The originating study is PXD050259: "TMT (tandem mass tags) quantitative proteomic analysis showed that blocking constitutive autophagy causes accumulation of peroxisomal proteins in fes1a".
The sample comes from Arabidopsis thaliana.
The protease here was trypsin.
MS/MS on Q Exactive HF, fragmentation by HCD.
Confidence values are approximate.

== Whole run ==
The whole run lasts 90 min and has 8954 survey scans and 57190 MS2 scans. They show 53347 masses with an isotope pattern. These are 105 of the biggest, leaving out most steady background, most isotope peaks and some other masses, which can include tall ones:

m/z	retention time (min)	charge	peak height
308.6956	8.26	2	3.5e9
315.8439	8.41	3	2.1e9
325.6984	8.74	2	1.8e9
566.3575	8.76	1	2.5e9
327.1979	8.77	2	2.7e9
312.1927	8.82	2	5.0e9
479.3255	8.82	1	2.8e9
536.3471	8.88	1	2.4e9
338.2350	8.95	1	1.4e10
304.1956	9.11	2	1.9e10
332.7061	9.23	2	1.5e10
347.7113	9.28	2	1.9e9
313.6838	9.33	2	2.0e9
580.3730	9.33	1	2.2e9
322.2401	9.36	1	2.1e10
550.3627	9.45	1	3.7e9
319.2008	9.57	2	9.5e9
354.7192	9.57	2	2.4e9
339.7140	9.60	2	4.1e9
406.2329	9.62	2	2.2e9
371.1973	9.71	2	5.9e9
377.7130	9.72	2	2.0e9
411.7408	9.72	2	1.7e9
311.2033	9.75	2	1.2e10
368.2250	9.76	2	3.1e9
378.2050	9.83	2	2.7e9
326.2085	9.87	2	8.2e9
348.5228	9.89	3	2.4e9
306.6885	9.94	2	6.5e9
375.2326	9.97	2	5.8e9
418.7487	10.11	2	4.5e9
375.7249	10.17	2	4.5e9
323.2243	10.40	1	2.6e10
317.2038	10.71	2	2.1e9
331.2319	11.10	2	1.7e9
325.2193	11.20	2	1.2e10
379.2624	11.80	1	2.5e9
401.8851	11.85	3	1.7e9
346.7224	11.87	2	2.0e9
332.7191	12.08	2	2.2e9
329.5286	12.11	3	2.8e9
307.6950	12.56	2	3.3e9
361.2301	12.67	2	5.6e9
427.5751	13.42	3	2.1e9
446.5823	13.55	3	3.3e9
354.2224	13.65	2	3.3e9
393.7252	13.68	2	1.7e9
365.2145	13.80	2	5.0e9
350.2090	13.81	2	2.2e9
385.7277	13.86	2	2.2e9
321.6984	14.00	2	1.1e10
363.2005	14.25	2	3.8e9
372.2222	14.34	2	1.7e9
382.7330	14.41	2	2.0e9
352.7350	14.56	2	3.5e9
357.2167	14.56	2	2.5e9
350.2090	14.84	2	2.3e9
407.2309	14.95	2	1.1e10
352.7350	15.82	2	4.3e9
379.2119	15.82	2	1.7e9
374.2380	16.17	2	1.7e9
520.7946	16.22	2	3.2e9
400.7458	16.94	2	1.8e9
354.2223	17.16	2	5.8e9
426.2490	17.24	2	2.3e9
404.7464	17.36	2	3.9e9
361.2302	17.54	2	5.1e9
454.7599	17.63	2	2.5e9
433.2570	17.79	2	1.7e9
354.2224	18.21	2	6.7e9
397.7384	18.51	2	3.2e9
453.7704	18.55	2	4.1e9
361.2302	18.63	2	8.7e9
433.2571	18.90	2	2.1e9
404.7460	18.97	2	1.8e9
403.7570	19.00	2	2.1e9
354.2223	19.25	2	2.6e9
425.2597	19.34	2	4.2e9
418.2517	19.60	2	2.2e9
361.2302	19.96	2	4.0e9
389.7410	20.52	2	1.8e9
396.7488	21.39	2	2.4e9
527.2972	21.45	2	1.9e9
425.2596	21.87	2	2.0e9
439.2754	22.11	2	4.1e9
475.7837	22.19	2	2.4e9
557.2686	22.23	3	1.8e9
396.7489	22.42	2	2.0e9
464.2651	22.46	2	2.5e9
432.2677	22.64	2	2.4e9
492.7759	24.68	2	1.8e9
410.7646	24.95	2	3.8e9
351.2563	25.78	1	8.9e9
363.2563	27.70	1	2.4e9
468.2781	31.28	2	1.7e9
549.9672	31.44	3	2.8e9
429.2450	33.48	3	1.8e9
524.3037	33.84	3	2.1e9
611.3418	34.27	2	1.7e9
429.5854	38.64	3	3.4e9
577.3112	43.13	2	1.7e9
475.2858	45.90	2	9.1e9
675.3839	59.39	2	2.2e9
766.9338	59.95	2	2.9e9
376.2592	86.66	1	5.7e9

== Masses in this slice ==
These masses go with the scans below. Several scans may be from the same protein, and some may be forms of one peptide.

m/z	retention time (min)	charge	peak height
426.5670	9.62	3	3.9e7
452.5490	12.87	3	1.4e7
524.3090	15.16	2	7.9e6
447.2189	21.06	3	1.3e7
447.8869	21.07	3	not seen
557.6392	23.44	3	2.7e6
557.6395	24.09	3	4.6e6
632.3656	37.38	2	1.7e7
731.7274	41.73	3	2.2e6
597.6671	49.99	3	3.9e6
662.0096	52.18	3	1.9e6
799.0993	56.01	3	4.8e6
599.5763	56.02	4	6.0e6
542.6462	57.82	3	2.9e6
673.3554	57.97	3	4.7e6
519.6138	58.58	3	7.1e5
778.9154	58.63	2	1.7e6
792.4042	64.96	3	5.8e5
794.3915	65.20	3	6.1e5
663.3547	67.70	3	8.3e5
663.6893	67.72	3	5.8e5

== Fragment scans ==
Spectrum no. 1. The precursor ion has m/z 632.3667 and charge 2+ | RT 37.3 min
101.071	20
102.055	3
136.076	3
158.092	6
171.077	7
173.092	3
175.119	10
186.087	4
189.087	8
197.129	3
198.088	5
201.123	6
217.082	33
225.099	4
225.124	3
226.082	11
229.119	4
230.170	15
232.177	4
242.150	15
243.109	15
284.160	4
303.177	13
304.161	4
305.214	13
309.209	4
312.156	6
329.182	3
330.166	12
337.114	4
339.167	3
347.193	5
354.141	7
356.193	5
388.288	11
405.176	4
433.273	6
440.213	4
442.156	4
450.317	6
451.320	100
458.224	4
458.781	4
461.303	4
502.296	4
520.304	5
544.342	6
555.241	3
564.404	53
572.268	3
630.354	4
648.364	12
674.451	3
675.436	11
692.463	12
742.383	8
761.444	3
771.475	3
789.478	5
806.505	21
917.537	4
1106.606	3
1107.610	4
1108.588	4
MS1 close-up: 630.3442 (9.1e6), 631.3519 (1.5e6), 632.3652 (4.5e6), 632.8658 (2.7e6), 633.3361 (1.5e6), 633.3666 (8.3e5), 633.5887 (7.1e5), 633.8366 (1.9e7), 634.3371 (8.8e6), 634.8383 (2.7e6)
Proposed sequence: TDLQNQLK(+304.21), probability 99%
Identified fragments: 101.071 imm. Q, 189.087 a2, 201.123 internal-DL-CO, 217.082 b2, 229.119 internal-DL, 242.150 internal-LQ, 243.109 internal-QN, 305.214 intact tag, 312.156 b3-H2O, 330.166 b3, 356.193 internal-LQN, 440.213 b4-H2O, 451.320 y1, 458.224 b4, 555.241 b5-NH3, 564.404 y2, 572.268 b5, 674.451 y3-H2O, 675.436 y3-NH3, 692.463 y3, 789.478 y4-NH3, 806.505 y4, 917.537 y5-NH3

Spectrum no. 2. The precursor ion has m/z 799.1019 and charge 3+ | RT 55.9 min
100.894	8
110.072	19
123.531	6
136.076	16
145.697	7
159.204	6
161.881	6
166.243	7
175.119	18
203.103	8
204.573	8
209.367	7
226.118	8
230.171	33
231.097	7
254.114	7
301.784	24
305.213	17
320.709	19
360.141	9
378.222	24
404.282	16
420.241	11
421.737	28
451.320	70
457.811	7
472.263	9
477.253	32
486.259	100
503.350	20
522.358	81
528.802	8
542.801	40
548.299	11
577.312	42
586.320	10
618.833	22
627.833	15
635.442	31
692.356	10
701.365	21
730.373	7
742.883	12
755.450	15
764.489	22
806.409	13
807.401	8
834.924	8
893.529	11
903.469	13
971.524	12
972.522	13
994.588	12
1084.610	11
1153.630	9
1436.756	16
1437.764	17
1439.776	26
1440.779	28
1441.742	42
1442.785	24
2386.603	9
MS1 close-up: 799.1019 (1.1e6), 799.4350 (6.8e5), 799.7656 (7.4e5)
Proposed sequence: (+304.21)-VVHDSELSTETEEIAK(+304.21), probability 99%
Identified fragments: 110.072 imm. H, 203.103 internal-TE-CO, 231.097 internal-TE, 305.213 intact tag, 320.709 b3^2, 360.141 internal-ETE, 378.222 b4^2, 404.282 b1, 421.737 b5^2, 451.320 y1, 477.253 b6-H2O^2, 486.259 b6^2, 503.350 b2, 522.358 y2, 542.801 b7^2, 577.312 b8-H2O^2, 586.320 b8^2, 627.833 b9-H2O^2, 635.442 y3, 692.356 b10-H2O^2, 701.365 b10^2, 742.883 b11-H2O^2, 755.450 b4, 764.489 y4, 807.401 b12-H2O^2, 893.529 y5, 971.524 b6, 972.522 b6 iso1, 994.588 y6, 1084.610 b7, 1153.630 b8-H2O

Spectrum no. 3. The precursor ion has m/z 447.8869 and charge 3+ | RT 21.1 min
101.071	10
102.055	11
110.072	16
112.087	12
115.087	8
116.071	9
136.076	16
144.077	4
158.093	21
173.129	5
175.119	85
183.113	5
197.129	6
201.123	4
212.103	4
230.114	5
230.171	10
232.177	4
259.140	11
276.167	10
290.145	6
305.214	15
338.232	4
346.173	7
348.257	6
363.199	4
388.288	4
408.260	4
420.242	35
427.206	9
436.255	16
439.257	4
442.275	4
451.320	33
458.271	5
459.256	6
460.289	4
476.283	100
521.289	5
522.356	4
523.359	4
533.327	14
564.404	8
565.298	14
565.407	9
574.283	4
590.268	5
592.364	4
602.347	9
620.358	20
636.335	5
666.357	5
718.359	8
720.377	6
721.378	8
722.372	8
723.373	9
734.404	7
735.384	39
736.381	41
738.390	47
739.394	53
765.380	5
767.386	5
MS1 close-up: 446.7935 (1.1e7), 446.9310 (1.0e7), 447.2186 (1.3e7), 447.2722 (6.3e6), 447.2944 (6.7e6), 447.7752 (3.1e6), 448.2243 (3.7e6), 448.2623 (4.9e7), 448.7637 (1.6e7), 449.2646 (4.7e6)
Proposed sequence: (+304.21)-MEANYHDR with an M+2 precursor, probability 99%
Identified fragments: 102.055 imm. E, 110.072 imm. H, 112.087 imm. R-NH3, 136.076 imm. Y, 158.093 y1-NH3, 175.119 y1, 290.145 y2, 305.214 intact tag, 408.260 a1, 427.206 y3, 436.255 b1, 565.298 b2, 590.268 y4, 636.335 b3

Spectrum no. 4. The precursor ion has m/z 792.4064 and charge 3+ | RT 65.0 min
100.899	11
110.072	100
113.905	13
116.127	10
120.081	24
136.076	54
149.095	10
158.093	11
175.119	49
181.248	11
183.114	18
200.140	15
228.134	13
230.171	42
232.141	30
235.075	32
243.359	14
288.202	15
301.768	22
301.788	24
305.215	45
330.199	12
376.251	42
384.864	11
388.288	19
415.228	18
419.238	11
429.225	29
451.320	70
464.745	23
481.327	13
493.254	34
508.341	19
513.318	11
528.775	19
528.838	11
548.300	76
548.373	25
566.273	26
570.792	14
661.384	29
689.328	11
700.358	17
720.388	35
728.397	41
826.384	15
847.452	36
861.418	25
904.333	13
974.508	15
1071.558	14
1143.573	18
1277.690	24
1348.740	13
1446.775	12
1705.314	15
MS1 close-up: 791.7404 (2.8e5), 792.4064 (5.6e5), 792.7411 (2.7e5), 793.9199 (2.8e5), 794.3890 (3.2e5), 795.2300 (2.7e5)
Proposed sequence: (+304.21)-ASQEHAGATLELPSEEMLR with an M+2 precursor, probability 99%
Identified fragments: 110.072 imm. H, 158.093 y1-NH3, 175.119 y1, 288.202 y2, 305.215 intact tag, 376.251 b1, 419.238 y3, 429.225 b5^2, 464.745 b6^2, 493.254 b7^2, 528.775 b8^2, 570.792 b9-NH3^2, 700.358 b11^2, 720.388 b4, 861.418 y7, 974.508 y8

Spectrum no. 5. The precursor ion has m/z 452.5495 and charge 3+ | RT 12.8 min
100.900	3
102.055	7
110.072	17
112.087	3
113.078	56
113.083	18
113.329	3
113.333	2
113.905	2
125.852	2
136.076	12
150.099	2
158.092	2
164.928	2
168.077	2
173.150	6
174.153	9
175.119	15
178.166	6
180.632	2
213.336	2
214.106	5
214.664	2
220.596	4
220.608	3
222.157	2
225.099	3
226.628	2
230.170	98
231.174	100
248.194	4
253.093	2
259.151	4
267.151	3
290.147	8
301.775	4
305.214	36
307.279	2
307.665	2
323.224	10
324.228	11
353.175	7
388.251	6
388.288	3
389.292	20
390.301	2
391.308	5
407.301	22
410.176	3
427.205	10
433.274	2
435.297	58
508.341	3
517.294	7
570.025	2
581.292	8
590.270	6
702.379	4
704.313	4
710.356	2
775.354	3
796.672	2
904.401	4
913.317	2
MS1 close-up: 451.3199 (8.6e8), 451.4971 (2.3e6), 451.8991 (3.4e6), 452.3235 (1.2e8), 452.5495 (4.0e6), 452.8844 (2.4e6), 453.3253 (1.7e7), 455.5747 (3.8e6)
Proposed sequence: (+304.21)-M(+15.99)EANYHDR, probability 90%
Identified fragments: 102.055 imm. E, 110.072 imm. H, 112.087 imm. R-NH3, 136.076 imm. Y, 158.092 y1-NH3, 175.119 y1, 214.106 y3^2, 290.147 y2, 305.214 intact tag, 410.176 y3-NH3, 427.205 y3, 517.294 b2-CH4SO, 581.292 b2, 590.270 y4, 702.379 b4-CH4SO, 704.313 y5, 775.354 y6, 904.401 y7

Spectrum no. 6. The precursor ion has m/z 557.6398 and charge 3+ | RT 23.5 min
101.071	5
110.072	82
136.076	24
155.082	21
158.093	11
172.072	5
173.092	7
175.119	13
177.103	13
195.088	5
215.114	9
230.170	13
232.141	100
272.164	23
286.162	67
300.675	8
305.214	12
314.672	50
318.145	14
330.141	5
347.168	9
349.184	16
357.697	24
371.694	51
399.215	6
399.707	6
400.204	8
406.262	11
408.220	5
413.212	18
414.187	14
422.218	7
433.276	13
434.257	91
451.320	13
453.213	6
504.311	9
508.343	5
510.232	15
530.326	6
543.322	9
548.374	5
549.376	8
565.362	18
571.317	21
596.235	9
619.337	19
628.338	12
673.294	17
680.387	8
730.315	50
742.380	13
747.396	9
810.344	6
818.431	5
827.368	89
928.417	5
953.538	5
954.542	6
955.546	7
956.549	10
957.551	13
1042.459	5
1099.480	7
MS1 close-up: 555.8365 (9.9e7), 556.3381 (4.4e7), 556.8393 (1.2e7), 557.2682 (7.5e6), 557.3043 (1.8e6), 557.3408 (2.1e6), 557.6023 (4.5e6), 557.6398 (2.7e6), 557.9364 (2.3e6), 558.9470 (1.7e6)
Proposed sequence: (+304.21)-QADQATAN(+0.98)GGK(+304.21) with an M+1 precursor, probability 85%
Identified fragments: 101.071 imm. Q, 305.214 intact tag, 433.276 b1, 451.320 y1, 504.311 b2, 508.343 y2, 565.362 y3, 619.337 b3, 680.387 y4, 747.396 b4, 818.431 b5

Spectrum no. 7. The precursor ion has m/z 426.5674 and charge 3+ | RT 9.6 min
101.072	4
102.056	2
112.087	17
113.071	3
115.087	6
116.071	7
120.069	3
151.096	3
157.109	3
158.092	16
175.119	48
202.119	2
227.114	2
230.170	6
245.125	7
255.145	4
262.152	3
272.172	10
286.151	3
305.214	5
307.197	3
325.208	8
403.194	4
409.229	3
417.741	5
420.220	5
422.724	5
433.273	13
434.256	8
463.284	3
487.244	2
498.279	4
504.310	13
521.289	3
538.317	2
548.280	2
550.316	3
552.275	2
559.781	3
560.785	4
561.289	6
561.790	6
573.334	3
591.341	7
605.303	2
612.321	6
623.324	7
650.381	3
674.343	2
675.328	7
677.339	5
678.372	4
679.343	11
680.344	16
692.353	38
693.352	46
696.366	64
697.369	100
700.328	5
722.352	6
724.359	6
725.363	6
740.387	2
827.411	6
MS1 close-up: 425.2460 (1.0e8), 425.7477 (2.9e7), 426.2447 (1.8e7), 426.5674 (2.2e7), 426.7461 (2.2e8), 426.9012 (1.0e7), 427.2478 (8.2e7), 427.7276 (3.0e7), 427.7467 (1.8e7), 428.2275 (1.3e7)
Proposed sequence: (+304.21)-ESQNSRPR, probability 65%
Identified fragments: 101.072 imm. Q, 102.056 imm. E, 112.087 imm. R-NH3, 157.109 y1-H2O, 158.092 y1-NH3, 175.119 y1, 255.145 y2-NH3, 272.172 y2, 305.214 intact tag, 422.724 y7^2, 434.256 b1, 498.279 y4-NH3, 521.289 b2, 612.321 y5-NH3, 740.387 y6-NH3, 827.411 y7-NH3

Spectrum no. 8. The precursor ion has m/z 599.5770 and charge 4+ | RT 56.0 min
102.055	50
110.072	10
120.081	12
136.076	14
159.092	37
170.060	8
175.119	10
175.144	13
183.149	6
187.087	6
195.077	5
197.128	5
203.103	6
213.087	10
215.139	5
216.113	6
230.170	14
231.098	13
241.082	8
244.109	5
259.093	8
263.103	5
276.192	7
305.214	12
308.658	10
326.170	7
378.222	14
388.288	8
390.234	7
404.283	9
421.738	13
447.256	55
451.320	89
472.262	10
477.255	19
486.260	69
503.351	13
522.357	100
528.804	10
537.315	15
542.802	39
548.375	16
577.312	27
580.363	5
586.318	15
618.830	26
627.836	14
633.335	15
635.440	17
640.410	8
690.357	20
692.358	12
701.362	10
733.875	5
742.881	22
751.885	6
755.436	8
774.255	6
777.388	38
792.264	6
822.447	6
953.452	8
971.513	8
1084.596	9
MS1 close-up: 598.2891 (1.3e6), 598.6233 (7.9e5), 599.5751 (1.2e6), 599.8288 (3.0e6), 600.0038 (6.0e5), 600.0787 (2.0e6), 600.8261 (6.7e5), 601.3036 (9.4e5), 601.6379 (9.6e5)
The same neutral mass as scan 2, at another charge and at about the same time. Shared peaks include scan 2's b6^2, b7, b7^2, b8^2, b10^2, y1, y2 and y3.
Proposed sequence: (+304.21)-VVHDSELSTETEEIAK(+304.21), probability 99%
Identified fragments: 102.055 imm. E, 110.072 imm. H, 203.103 internal-TE-CO, 213.087 internal-TE-H2O, 231.098 internal-TE, 241.082 internal-EE-H2O, 259.093 internal-EE, 305.214 intact tag, 378.222 b4^2, 404.283 b1, 421.738 b5^2, 451.320 y1, 477.255 b6-H2O^2, 486.260 b6^2, 503.351 b2, 522.357 y2, 542.802 b7^2, 577.312 b8-H2O^2, 586.318 b8^2, 627.836 b9-H2O^2, 635.440 y3, 640.410 b3, 692.358 b10-H2O^2, 701.362 b10^2, 742.881 b11-H2O^2, 751.885 b11^2, 755.436 b4, 971.513 b6, 1084.596 b7

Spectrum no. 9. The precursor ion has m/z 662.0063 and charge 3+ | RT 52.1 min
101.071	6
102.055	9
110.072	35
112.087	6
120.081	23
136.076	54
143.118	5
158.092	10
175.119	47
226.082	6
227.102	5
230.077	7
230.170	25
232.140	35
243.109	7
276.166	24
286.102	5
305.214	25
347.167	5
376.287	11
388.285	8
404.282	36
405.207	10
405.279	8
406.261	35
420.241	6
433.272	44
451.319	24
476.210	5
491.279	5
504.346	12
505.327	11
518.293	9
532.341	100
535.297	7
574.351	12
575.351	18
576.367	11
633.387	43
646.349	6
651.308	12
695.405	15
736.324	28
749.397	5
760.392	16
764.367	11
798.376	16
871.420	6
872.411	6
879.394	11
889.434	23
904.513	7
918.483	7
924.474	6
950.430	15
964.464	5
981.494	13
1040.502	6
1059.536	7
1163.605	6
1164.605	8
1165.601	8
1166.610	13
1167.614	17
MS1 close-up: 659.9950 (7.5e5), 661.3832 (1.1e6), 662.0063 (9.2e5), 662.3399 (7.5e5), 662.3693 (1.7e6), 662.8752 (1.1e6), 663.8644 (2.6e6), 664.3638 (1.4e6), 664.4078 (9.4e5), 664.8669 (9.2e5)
Proposed sequence: (+304.21)-QVYNDGLENQIETR with an M+1 precursor, probability 90%
Identified fragments: 101.071 imm. Q, 102.055 imm. E, 112.087 imm. R-NH3, 136.076 imm. Y, 158.092 y1-NH3, 175.119 y1, 230.077 internal-ND, 243.109 internal-NQ, 276.166 y2, 305.214 intact tag, 405.207 y3, 405.279 a1, 433.272 b1, 504.346 a2, 518.293 y4, 532.341 b2, 646.349 y5, 695.405 b3, 760.392 y6, 871.420 y7-H2O, 872.411 y7-NH3, 889.434 y7, 924.474 b5, 964.464 b6-NH3, 981.494 b6, 1059.536 y9

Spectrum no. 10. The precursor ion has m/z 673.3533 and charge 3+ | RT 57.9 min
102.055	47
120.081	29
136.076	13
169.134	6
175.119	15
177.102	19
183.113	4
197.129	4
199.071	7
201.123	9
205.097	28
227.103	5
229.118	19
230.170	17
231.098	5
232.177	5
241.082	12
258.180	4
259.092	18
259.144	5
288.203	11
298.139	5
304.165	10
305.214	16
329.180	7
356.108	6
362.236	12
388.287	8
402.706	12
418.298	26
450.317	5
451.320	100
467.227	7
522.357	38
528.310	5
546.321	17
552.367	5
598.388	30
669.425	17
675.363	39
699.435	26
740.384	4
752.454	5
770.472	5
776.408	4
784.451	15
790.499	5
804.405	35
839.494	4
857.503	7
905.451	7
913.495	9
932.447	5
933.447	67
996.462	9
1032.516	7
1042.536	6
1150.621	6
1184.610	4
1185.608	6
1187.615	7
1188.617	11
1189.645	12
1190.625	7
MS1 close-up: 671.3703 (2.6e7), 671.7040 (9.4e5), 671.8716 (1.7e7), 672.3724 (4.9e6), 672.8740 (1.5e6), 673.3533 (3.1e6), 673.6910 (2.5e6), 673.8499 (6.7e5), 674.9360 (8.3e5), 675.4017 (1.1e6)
Proposed sequence: (+304.21)-GPSEEEVESATFK(+304.21), probability 90%
Identified fragments: 102.055 imm. E, 120.081 imm. F, 201.123 internal-EV-CO, 229.118 internal-EV, 231.098 internal-EE-CO, 241.082 internal-EE-H2O, 259.092 internal-EE, 305.214 intact tag, 362.236 b1, 451.320 y1, 528.310 b3-H2O, 546.321 b3, 598.388 y2, 675.363 b4, 699.435 y3, 770.472 y4, 776.408 a5, 804.405 b5, 839.494 y5-H2O, 857.503 y5, 905.451 a6, 933.447 b6, 1032.516 b7

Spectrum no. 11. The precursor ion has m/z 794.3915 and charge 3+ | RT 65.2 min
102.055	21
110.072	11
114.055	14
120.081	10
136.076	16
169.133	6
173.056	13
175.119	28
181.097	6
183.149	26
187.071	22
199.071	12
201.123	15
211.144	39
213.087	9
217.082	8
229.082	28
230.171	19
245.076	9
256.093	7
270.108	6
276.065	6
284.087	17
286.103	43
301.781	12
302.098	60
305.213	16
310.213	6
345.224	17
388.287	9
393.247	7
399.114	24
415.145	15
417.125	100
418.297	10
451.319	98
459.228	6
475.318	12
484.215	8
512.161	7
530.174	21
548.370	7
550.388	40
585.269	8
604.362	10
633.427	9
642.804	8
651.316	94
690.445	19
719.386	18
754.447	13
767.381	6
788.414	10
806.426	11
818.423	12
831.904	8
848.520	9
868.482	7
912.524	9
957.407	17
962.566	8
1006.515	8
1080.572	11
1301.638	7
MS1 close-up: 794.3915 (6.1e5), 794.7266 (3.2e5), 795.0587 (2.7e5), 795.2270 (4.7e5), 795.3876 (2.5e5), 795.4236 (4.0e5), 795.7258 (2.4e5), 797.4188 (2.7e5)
Proposed sequence: (+304.21)-LGYTEPDPRDDLGGMDVAR, probability 40%
Identified fragments: 102.055 imm. E, 136.076 imm. Y, 175.119 y1, 305.213 intact tag, 345.224 y3, 418.297 b1, 475.318 b2, 642.804 y12-NH3^2, 651.316 y12^2, 818.423 y8, 868.482 b5, 1080.572 b7, 1301.638 y12

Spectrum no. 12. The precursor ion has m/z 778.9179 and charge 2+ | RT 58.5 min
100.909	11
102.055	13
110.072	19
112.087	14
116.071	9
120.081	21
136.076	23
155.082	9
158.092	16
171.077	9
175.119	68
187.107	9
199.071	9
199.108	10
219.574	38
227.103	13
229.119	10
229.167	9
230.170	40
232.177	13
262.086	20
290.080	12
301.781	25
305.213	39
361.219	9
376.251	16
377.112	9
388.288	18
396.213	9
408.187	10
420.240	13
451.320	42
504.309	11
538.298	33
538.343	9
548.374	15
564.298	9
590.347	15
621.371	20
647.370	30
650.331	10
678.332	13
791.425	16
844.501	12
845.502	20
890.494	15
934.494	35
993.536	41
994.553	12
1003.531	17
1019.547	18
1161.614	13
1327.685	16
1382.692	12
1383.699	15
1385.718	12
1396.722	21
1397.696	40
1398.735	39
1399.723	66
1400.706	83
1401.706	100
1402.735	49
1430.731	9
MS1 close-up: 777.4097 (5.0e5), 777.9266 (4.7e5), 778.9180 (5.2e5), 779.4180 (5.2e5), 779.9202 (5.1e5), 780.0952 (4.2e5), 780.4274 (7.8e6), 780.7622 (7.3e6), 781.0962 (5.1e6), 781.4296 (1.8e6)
Proposed sequence: (+304.21)-GSDNIVEIYSR, probability 99%
Identified fragments: 102.055 imm. E, 112.087 imm. R-NH3, 136.076 imm. Y, 158.092 y1-NH3, 175.119 y1, 305.213 intact tag, 408.187 y3-NH3, 538.298 y4, 564.298 b3, 678.332 b4, 791.425 b5, 890.494 b6, 993.536 y8, 1019.547 b7, 1382.692 b10, 1383.699 b10 iso1

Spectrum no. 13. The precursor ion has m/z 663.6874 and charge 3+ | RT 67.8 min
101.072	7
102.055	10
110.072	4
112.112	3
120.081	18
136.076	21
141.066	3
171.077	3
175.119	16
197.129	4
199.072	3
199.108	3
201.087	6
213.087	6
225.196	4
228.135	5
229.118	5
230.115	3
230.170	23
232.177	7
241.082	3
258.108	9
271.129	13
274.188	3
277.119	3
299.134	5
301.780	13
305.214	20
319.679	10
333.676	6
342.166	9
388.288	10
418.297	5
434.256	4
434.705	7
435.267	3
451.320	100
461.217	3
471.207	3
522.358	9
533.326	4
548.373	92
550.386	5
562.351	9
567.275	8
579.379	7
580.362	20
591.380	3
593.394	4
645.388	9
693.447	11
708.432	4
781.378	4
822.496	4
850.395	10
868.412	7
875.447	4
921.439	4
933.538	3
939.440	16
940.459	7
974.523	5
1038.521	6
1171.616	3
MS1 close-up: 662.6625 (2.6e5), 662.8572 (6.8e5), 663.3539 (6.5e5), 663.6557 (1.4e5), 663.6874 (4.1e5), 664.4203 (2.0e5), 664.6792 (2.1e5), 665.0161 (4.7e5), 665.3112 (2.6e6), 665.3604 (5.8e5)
Proposed sequence: (+304.21)-M(+15.99)DVDSAVQELEK(+304.21) with an M+1 precursor, probability 98%
Identified fragments: 101.072 imm. Q, 102.055 imm. E, 305.214 intact tag, 451.320 y1, 562.351 y2-H2O, 567.275 b2, 580.362 y2, 693.447 y3, 781.378 b4, 822.496 y4, 850.395 b5-H2O, 868.412 b5, 875.447 b6-CH4SO, 921.439 b6-H2O, 933.538 y5-NH3, 939.440 b6, 1038.521 b7

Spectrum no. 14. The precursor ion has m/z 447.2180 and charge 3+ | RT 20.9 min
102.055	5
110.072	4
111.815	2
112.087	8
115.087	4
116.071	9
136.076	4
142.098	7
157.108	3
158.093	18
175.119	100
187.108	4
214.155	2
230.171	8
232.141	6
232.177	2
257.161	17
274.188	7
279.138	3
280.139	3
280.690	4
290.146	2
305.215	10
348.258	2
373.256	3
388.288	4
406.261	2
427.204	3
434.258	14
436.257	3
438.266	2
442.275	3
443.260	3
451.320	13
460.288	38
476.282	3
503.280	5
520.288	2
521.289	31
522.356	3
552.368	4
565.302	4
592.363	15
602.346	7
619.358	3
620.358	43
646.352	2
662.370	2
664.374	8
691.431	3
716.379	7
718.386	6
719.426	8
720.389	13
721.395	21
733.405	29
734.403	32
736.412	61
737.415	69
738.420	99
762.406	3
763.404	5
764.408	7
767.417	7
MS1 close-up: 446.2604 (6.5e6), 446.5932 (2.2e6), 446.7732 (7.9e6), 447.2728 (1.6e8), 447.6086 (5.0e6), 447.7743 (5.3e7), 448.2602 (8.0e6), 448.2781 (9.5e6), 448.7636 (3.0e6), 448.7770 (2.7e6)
Against scan 5, the neutral mass is about 15.99 Da lighter. Shared peaks include scan 5's y1, y2 and y3. Shifted by that mass: that scan's b2 to 565.302.
Proposed sequence: (+304.21)-MEANYHDR, probability 65%; or (+304.21)-ESREDEDR, probability 5%
Identified fragments, assuming the first: 102.055 imm. E, 110.072 imm. H, 112.087 imm. R-NH3, 136.076 imm. Y, 157.108 y1-H2O, 158.093 y1-NH3, 175.119 y1, 290.146 y2, 305.215 intact tag, 427.204 y3, 436.257 b1, 565.302 b2

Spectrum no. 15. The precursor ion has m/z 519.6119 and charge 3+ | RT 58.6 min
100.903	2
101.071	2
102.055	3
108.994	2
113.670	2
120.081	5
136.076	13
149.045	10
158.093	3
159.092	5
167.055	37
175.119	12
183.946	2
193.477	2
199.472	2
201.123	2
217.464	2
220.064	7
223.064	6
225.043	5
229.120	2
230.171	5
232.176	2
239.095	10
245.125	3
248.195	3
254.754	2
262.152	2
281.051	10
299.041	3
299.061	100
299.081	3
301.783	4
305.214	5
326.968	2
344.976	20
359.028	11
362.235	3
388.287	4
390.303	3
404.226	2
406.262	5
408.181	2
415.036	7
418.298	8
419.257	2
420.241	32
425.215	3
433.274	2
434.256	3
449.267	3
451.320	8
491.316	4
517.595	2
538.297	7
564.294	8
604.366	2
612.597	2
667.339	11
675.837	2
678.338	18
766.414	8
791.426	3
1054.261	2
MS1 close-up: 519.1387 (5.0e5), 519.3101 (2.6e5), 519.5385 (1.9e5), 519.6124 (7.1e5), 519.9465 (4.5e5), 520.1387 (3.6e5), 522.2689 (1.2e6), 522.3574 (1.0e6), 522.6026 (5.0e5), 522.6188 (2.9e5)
Same neutral mass as scan 12, in a different charge state and at about the same time. Shared peaks include scan 12's b3, b4, b5, y1 and y4.
Proposed sequence: (+304.21)-GSDNIVEIYSR, probability 99%
Identified fragments: 102.055 imm. E, 136.076 imm. Y, 158.093 y1-NH3, 175.119 y1, 245.125 y2-NH3, 262.152 y2, 305.214 intact tag, 362.235 b1, 425.215 y3, 449.267 b2, 538.297 y4, 564.294 b3, 667.339 y5, 678.338 b4, 766.414 y6, 791.426 b5

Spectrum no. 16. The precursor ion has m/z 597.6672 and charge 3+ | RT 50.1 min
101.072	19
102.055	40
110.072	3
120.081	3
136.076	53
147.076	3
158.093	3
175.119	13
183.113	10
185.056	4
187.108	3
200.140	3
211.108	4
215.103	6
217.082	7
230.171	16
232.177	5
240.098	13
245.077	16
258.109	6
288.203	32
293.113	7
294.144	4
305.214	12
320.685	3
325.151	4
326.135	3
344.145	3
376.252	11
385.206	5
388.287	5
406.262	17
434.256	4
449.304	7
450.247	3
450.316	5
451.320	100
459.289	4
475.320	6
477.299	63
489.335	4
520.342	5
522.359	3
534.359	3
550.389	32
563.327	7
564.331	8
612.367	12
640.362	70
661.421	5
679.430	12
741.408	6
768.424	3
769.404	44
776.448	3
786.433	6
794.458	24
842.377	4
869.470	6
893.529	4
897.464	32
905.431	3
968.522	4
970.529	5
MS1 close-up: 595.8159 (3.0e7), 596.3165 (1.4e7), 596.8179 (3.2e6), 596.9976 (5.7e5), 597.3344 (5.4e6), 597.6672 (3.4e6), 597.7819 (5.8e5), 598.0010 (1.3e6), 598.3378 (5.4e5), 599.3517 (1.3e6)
Proposed sequence: (+304.21)-TAYEQVDEVK(+304.21) with an M+1 precursor, probability 99%
Identified fragments: 101.072 imm. Q, 102.055 imm. E, 136.076 imm. Y, 187.108 internal-VD-CO, 215.103 internal-VD, 217.082 internal-DE-CO, 240.098 internal-EQ-H2O, 245.077 internal-DE, 258.109 internal-EQ, 293.113 internal-YE, 305.214 intact tag, 326.135 internal-VDE-H2O, 344.145 internal-VDE, 406.262 b1, 449.304 a2, 451.320 y1, 459.289 b2-H2O, 477.299 b2, 550.389 y2, 612.367 a3, 640.362 b3, 661.421 y3-H2O, 679.430 y3, 741.408 a4, 769.404 b4, 776.448 y4-H2O, 794.458 y4, 869.470 a5, 893.529 y5, 897.464 b5

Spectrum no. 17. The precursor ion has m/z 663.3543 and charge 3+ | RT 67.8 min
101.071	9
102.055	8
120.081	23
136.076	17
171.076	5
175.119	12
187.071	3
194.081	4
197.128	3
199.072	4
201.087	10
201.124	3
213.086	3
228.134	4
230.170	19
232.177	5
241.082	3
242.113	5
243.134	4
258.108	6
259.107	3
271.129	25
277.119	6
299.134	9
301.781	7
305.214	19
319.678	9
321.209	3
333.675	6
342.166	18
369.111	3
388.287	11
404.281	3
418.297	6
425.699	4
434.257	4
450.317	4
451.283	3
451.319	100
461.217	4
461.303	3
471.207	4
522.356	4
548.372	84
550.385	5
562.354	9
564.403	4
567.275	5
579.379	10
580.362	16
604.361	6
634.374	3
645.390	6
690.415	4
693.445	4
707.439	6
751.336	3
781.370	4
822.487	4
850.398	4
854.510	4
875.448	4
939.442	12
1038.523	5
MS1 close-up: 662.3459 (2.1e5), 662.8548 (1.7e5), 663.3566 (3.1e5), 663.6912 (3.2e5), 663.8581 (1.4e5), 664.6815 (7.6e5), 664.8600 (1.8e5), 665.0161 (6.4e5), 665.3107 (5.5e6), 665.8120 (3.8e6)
Proposed sequence: (+304.21)-M(+15.99)DVDSAVQELEK(+304.21), probability 99%
Identified fragments: 101.071 imm. Q, 102.055 imm. E, 305.214 intact tag, 451.319 y1, 562.354 y2-H2O, 567.275 b2, 580.362 y2, 693.445 y3, 781.370 b4, 822.487 y4, 850.398 b5-H2O, 939.442 b6

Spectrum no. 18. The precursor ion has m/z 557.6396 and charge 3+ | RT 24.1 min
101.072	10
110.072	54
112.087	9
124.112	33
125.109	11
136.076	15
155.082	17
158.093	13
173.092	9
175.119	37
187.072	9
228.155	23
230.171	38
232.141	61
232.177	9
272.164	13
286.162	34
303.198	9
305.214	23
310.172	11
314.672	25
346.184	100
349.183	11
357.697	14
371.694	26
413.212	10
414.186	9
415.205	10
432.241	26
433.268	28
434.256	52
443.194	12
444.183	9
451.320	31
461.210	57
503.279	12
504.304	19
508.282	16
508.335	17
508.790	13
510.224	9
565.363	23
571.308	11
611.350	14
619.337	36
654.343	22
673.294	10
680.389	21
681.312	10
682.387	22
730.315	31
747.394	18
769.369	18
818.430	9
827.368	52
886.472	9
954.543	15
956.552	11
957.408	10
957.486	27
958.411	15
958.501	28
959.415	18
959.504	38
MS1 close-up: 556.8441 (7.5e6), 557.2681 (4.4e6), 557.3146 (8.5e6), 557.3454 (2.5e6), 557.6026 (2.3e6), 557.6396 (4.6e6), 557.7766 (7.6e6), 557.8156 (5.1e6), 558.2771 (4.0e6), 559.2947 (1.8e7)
Proposed sequence: (+304.21)-QADQATAN(+0.98)GGK(+304.21) with an M+1 precursor, probability 85%
Identified fragments: 101.072 imm. Q, 305.214 intact tag, 413.212 y10^3, 433.268 b1, 451.320 y1, 504.304 b2, 508.335 y2, 565.363 y3, 619.337 b3, 680.389 y4, 747.394 b4, 818.430 b5

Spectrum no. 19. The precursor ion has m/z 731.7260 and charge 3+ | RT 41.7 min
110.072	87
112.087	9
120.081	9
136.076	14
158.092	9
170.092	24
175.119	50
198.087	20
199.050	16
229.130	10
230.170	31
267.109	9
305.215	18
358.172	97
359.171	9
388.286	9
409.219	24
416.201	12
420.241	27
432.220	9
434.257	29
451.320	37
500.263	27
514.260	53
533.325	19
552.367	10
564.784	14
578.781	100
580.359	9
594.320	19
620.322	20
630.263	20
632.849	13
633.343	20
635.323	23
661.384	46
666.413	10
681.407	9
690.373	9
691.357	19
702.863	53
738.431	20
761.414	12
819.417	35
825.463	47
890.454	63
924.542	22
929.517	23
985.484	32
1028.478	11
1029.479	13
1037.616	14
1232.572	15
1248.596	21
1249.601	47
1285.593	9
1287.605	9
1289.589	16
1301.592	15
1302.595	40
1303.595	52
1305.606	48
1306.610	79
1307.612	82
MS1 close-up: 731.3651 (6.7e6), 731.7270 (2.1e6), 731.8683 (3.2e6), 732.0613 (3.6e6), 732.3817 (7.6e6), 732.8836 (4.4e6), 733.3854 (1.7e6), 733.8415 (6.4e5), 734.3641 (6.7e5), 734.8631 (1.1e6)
Proposed sequence: (+304.21)-EGEAQAHEIVSGTEK(+304.21), probability 99%
Identified fragments: 110.072 imm. H, 305.215 intact tag, 434.257 b1, 451.320 y1, 514.260 b7^2, 578.781 b8^2, 580.359 y2, 620.322 b3, 635.323 b9^2, 681.407 y3, 691.357 b4, 738.431 y4, 819.417 b5, 825.463 y5, 890.454 b6, 1037.616 y7

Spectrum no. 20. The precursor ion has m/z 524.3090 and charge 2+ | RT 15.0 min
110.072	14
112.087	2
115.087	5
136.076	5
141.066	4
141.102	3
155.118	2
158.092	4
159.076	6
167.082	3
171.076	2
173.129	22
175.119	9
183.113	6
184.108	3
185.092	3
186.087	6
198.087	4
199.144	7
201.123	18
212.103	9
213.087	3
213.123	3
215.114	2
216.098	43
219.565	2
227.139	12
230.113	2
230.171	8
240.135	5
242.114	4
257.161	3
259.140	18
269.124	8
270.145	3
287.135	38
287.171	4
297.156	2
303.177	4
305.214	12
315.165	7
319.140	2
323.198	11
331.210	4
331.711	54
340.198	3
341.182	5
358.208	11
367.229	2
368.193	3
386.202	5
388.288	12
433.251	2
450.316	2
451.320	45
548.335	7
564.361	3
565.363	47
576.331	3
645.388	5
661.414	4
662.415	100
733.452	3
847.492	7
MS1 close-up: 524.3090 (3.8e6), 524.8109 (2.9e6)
Proposed sequence: VTGGAPNK(+304.21), probability 98%
Identified fragments: 141.066 internal-TG-H2O, 159.076 internal-TG, 173.129 a2, 183.113 b2-H2O, 184.108 internal-PN-CO, 186.087 internal-GGA, 198.087 internal-TGG-H2O, 201.123 b2, 212.103 internal-PN, 216.098 internal-TGG, 240.135 b3-H2O, 287.135 internal-TGGA, 287.171 a4, 297.156 b4-H2O, 305.214 intact tag, 315.165 b4, 358.208 a5, 367.229 y4^2, 368.193 b5-H2O, 386.202 b5, 451.320 y1, 548.335 y2-NH3, 565.363 y2, 645.388 y3-NH3, 662.415 y3, 733.452 y4, 847.492 y6

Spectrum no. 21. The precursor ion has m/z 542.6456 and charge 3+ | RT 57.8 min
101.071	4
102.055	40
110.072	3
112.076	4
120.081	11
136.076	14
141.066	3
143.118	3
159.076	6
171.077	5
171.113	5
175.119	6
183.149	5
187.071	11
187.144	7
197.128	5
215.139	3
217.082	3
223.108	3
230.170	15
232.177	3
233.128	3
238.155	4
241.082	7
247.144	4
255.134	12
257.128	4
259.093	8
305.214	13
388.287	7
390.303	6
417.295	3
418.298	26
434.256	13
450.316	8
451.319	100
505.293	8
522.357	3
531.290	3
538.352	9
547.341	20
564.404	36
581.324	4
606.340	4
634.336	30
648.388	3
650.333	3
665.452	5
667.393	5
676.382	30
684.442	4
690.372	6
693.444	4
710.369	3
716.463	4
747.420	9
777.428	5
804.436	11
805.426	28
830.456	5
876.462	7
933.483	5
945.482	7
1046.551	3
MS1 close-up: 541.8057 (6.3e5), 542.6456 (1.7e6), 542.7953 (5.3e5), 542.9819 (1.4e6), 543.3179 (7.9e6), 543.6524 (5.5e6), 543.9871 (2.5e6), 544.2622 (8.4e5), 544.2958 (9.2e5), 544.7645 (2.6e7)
Proposed sequence: (+304.21)-EAELGEELK(+304.21), probability 98%
Identified fragments: 102.055 imm. E, 305.214 intact tag, 434.256 b1, 451.319 y1, 505.293 b2, 564.404 y2, 606.340 a3, 634.336 b3, 693.444 y3, 747.420 b4, 804.436 b5, 933.483 b6
Looks chimeric with: (+304.21)-IEEEASTLK(+304.21) (3+), giving 547.341 b2, 665.452 y3, 676.382 b3, 805.426 b4, 876.462 b5

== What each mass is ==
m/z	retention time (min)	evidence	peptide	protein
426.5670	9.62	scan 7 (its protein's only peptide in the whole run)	(+304.21)-ESQNSRPR (uncertain)	DCP5, if the peptide is right (rests on one peptide)
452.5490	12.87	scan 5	(+304.21)-M(+15.99)EANYHDR	At5g39410
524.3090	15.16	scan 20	VTGGAPNK(+304.21)	RPL35D (or a close relative)
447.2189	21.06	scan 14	(+304.21)-MEANYHDR (uncertain)	At5g39410, if the peptide is right
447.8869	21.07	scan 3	(+304.21)-MEANYHDR with an M+2 precursor	At5g39410
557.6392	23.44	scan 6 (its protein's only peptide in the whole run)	(+304.21)-QADQATAN(+0.98)GGK(+304.21) with an M+1 precursor	F15H11.2 (rests on one peptide)
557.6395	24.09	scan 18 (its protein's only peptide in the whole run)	(+304.21)-QADQATAN(+0.98)GGK(+304.21) with an M+1 precursor	F15H11.2 (rests on one peptide)
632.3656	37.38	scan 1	TDLQNQLK(+304.21)	RPL35D
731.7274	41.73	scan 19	(+304.21)-EGEAQAHEIVSGTEK(+304.21)	ICR2
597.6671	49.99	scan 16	(+304.21)-TAYEQVDEVK(+304.21) with an M+1 precursor	ICR2
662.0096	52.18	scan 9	(+304.21)-QVYNDGLENQIETR with an M+1 precursor	-
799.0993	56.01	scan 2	(+304.21)-VVHDSELSTETEEIAK(+304.21)	Homoserine dehydrogenase (A0A178U956)
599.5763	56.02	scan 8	(+304.21)-VVHDSELSTETEEIAK(+304.21)	Homoserine dehydrogenase (A0A178U956)
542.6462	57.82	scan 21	(+304.21)-EAELGEELK(+304.21)	ICR2
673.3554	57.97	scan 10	(+304.21)-GPSEEEVESATFK(+304.21)	At5g39410
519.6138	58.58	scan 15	(+304.21)-GSDNIVEIYSR	Homoserine dehydrogenase (A0A178U956)
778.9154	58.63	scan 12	(+304.21)-GSDNIVEIYSR	Homoserine dehydrogenase (A0A178U956)
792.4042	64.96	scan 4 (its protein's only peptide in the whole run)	(+304.21)-ASQEHAGATLELPSEEMLR with an M+2 precursor	hypothetical protein (A0A384KE42) (rests on one peptide)
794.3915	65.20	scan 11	(+304.21)-LGYTEPDPRDDLGGMDVAR (only a guess)	Homoserine dehydrogenase (A0A178U956), if the peptide is right
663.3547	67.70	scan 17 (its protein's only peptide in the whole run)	(+304.21)-M(+15.99)DVDSAVQELEK(+304.21)	NSUN5 (rests on one peptide)
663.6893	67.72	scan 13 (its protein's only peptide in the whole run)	(+304.21)-M(+15.99)DVDSAVQELEK(+304.21) with an M+1 precursor	NSUN5 (rests on one peptide)

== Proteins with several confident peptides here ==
- Scans 1 and 20: 2 peptides of Large ribosomal subunit protein uL29w (RPL35D, Q9LZ41). These scans cover residues 15-22 and 36-43 of its 123 residues. 1 of the peptides could also come from a close relative.
- Scans 2, 8, 12 and 15: 2 peptides of Homoserine dehydrogenase (AXX17_At5g21030, A0A178U956). These scans cover residues 89-104 and 333-343 of its 378 residues. Scan 11 may belong here too.
- Scans 3, 5 and 10: 2 peptides of Probable mitochondrial saccharopine dehydrogenase-like oxidoreductase At5g39410 (At5g39410, Q8LGI2). These scans cover residues 133-140 and 347-359 of its 454 residues. Scan 14 may belong here too.
- Scans 16, 19 and 21: 3 peptides of Interactor of constitutive active ROPs 2, chloroplastic (ICR2, Q9ZQC5). These scans cover residues 207-221, 326-335 and 342-350 of its 583 residues.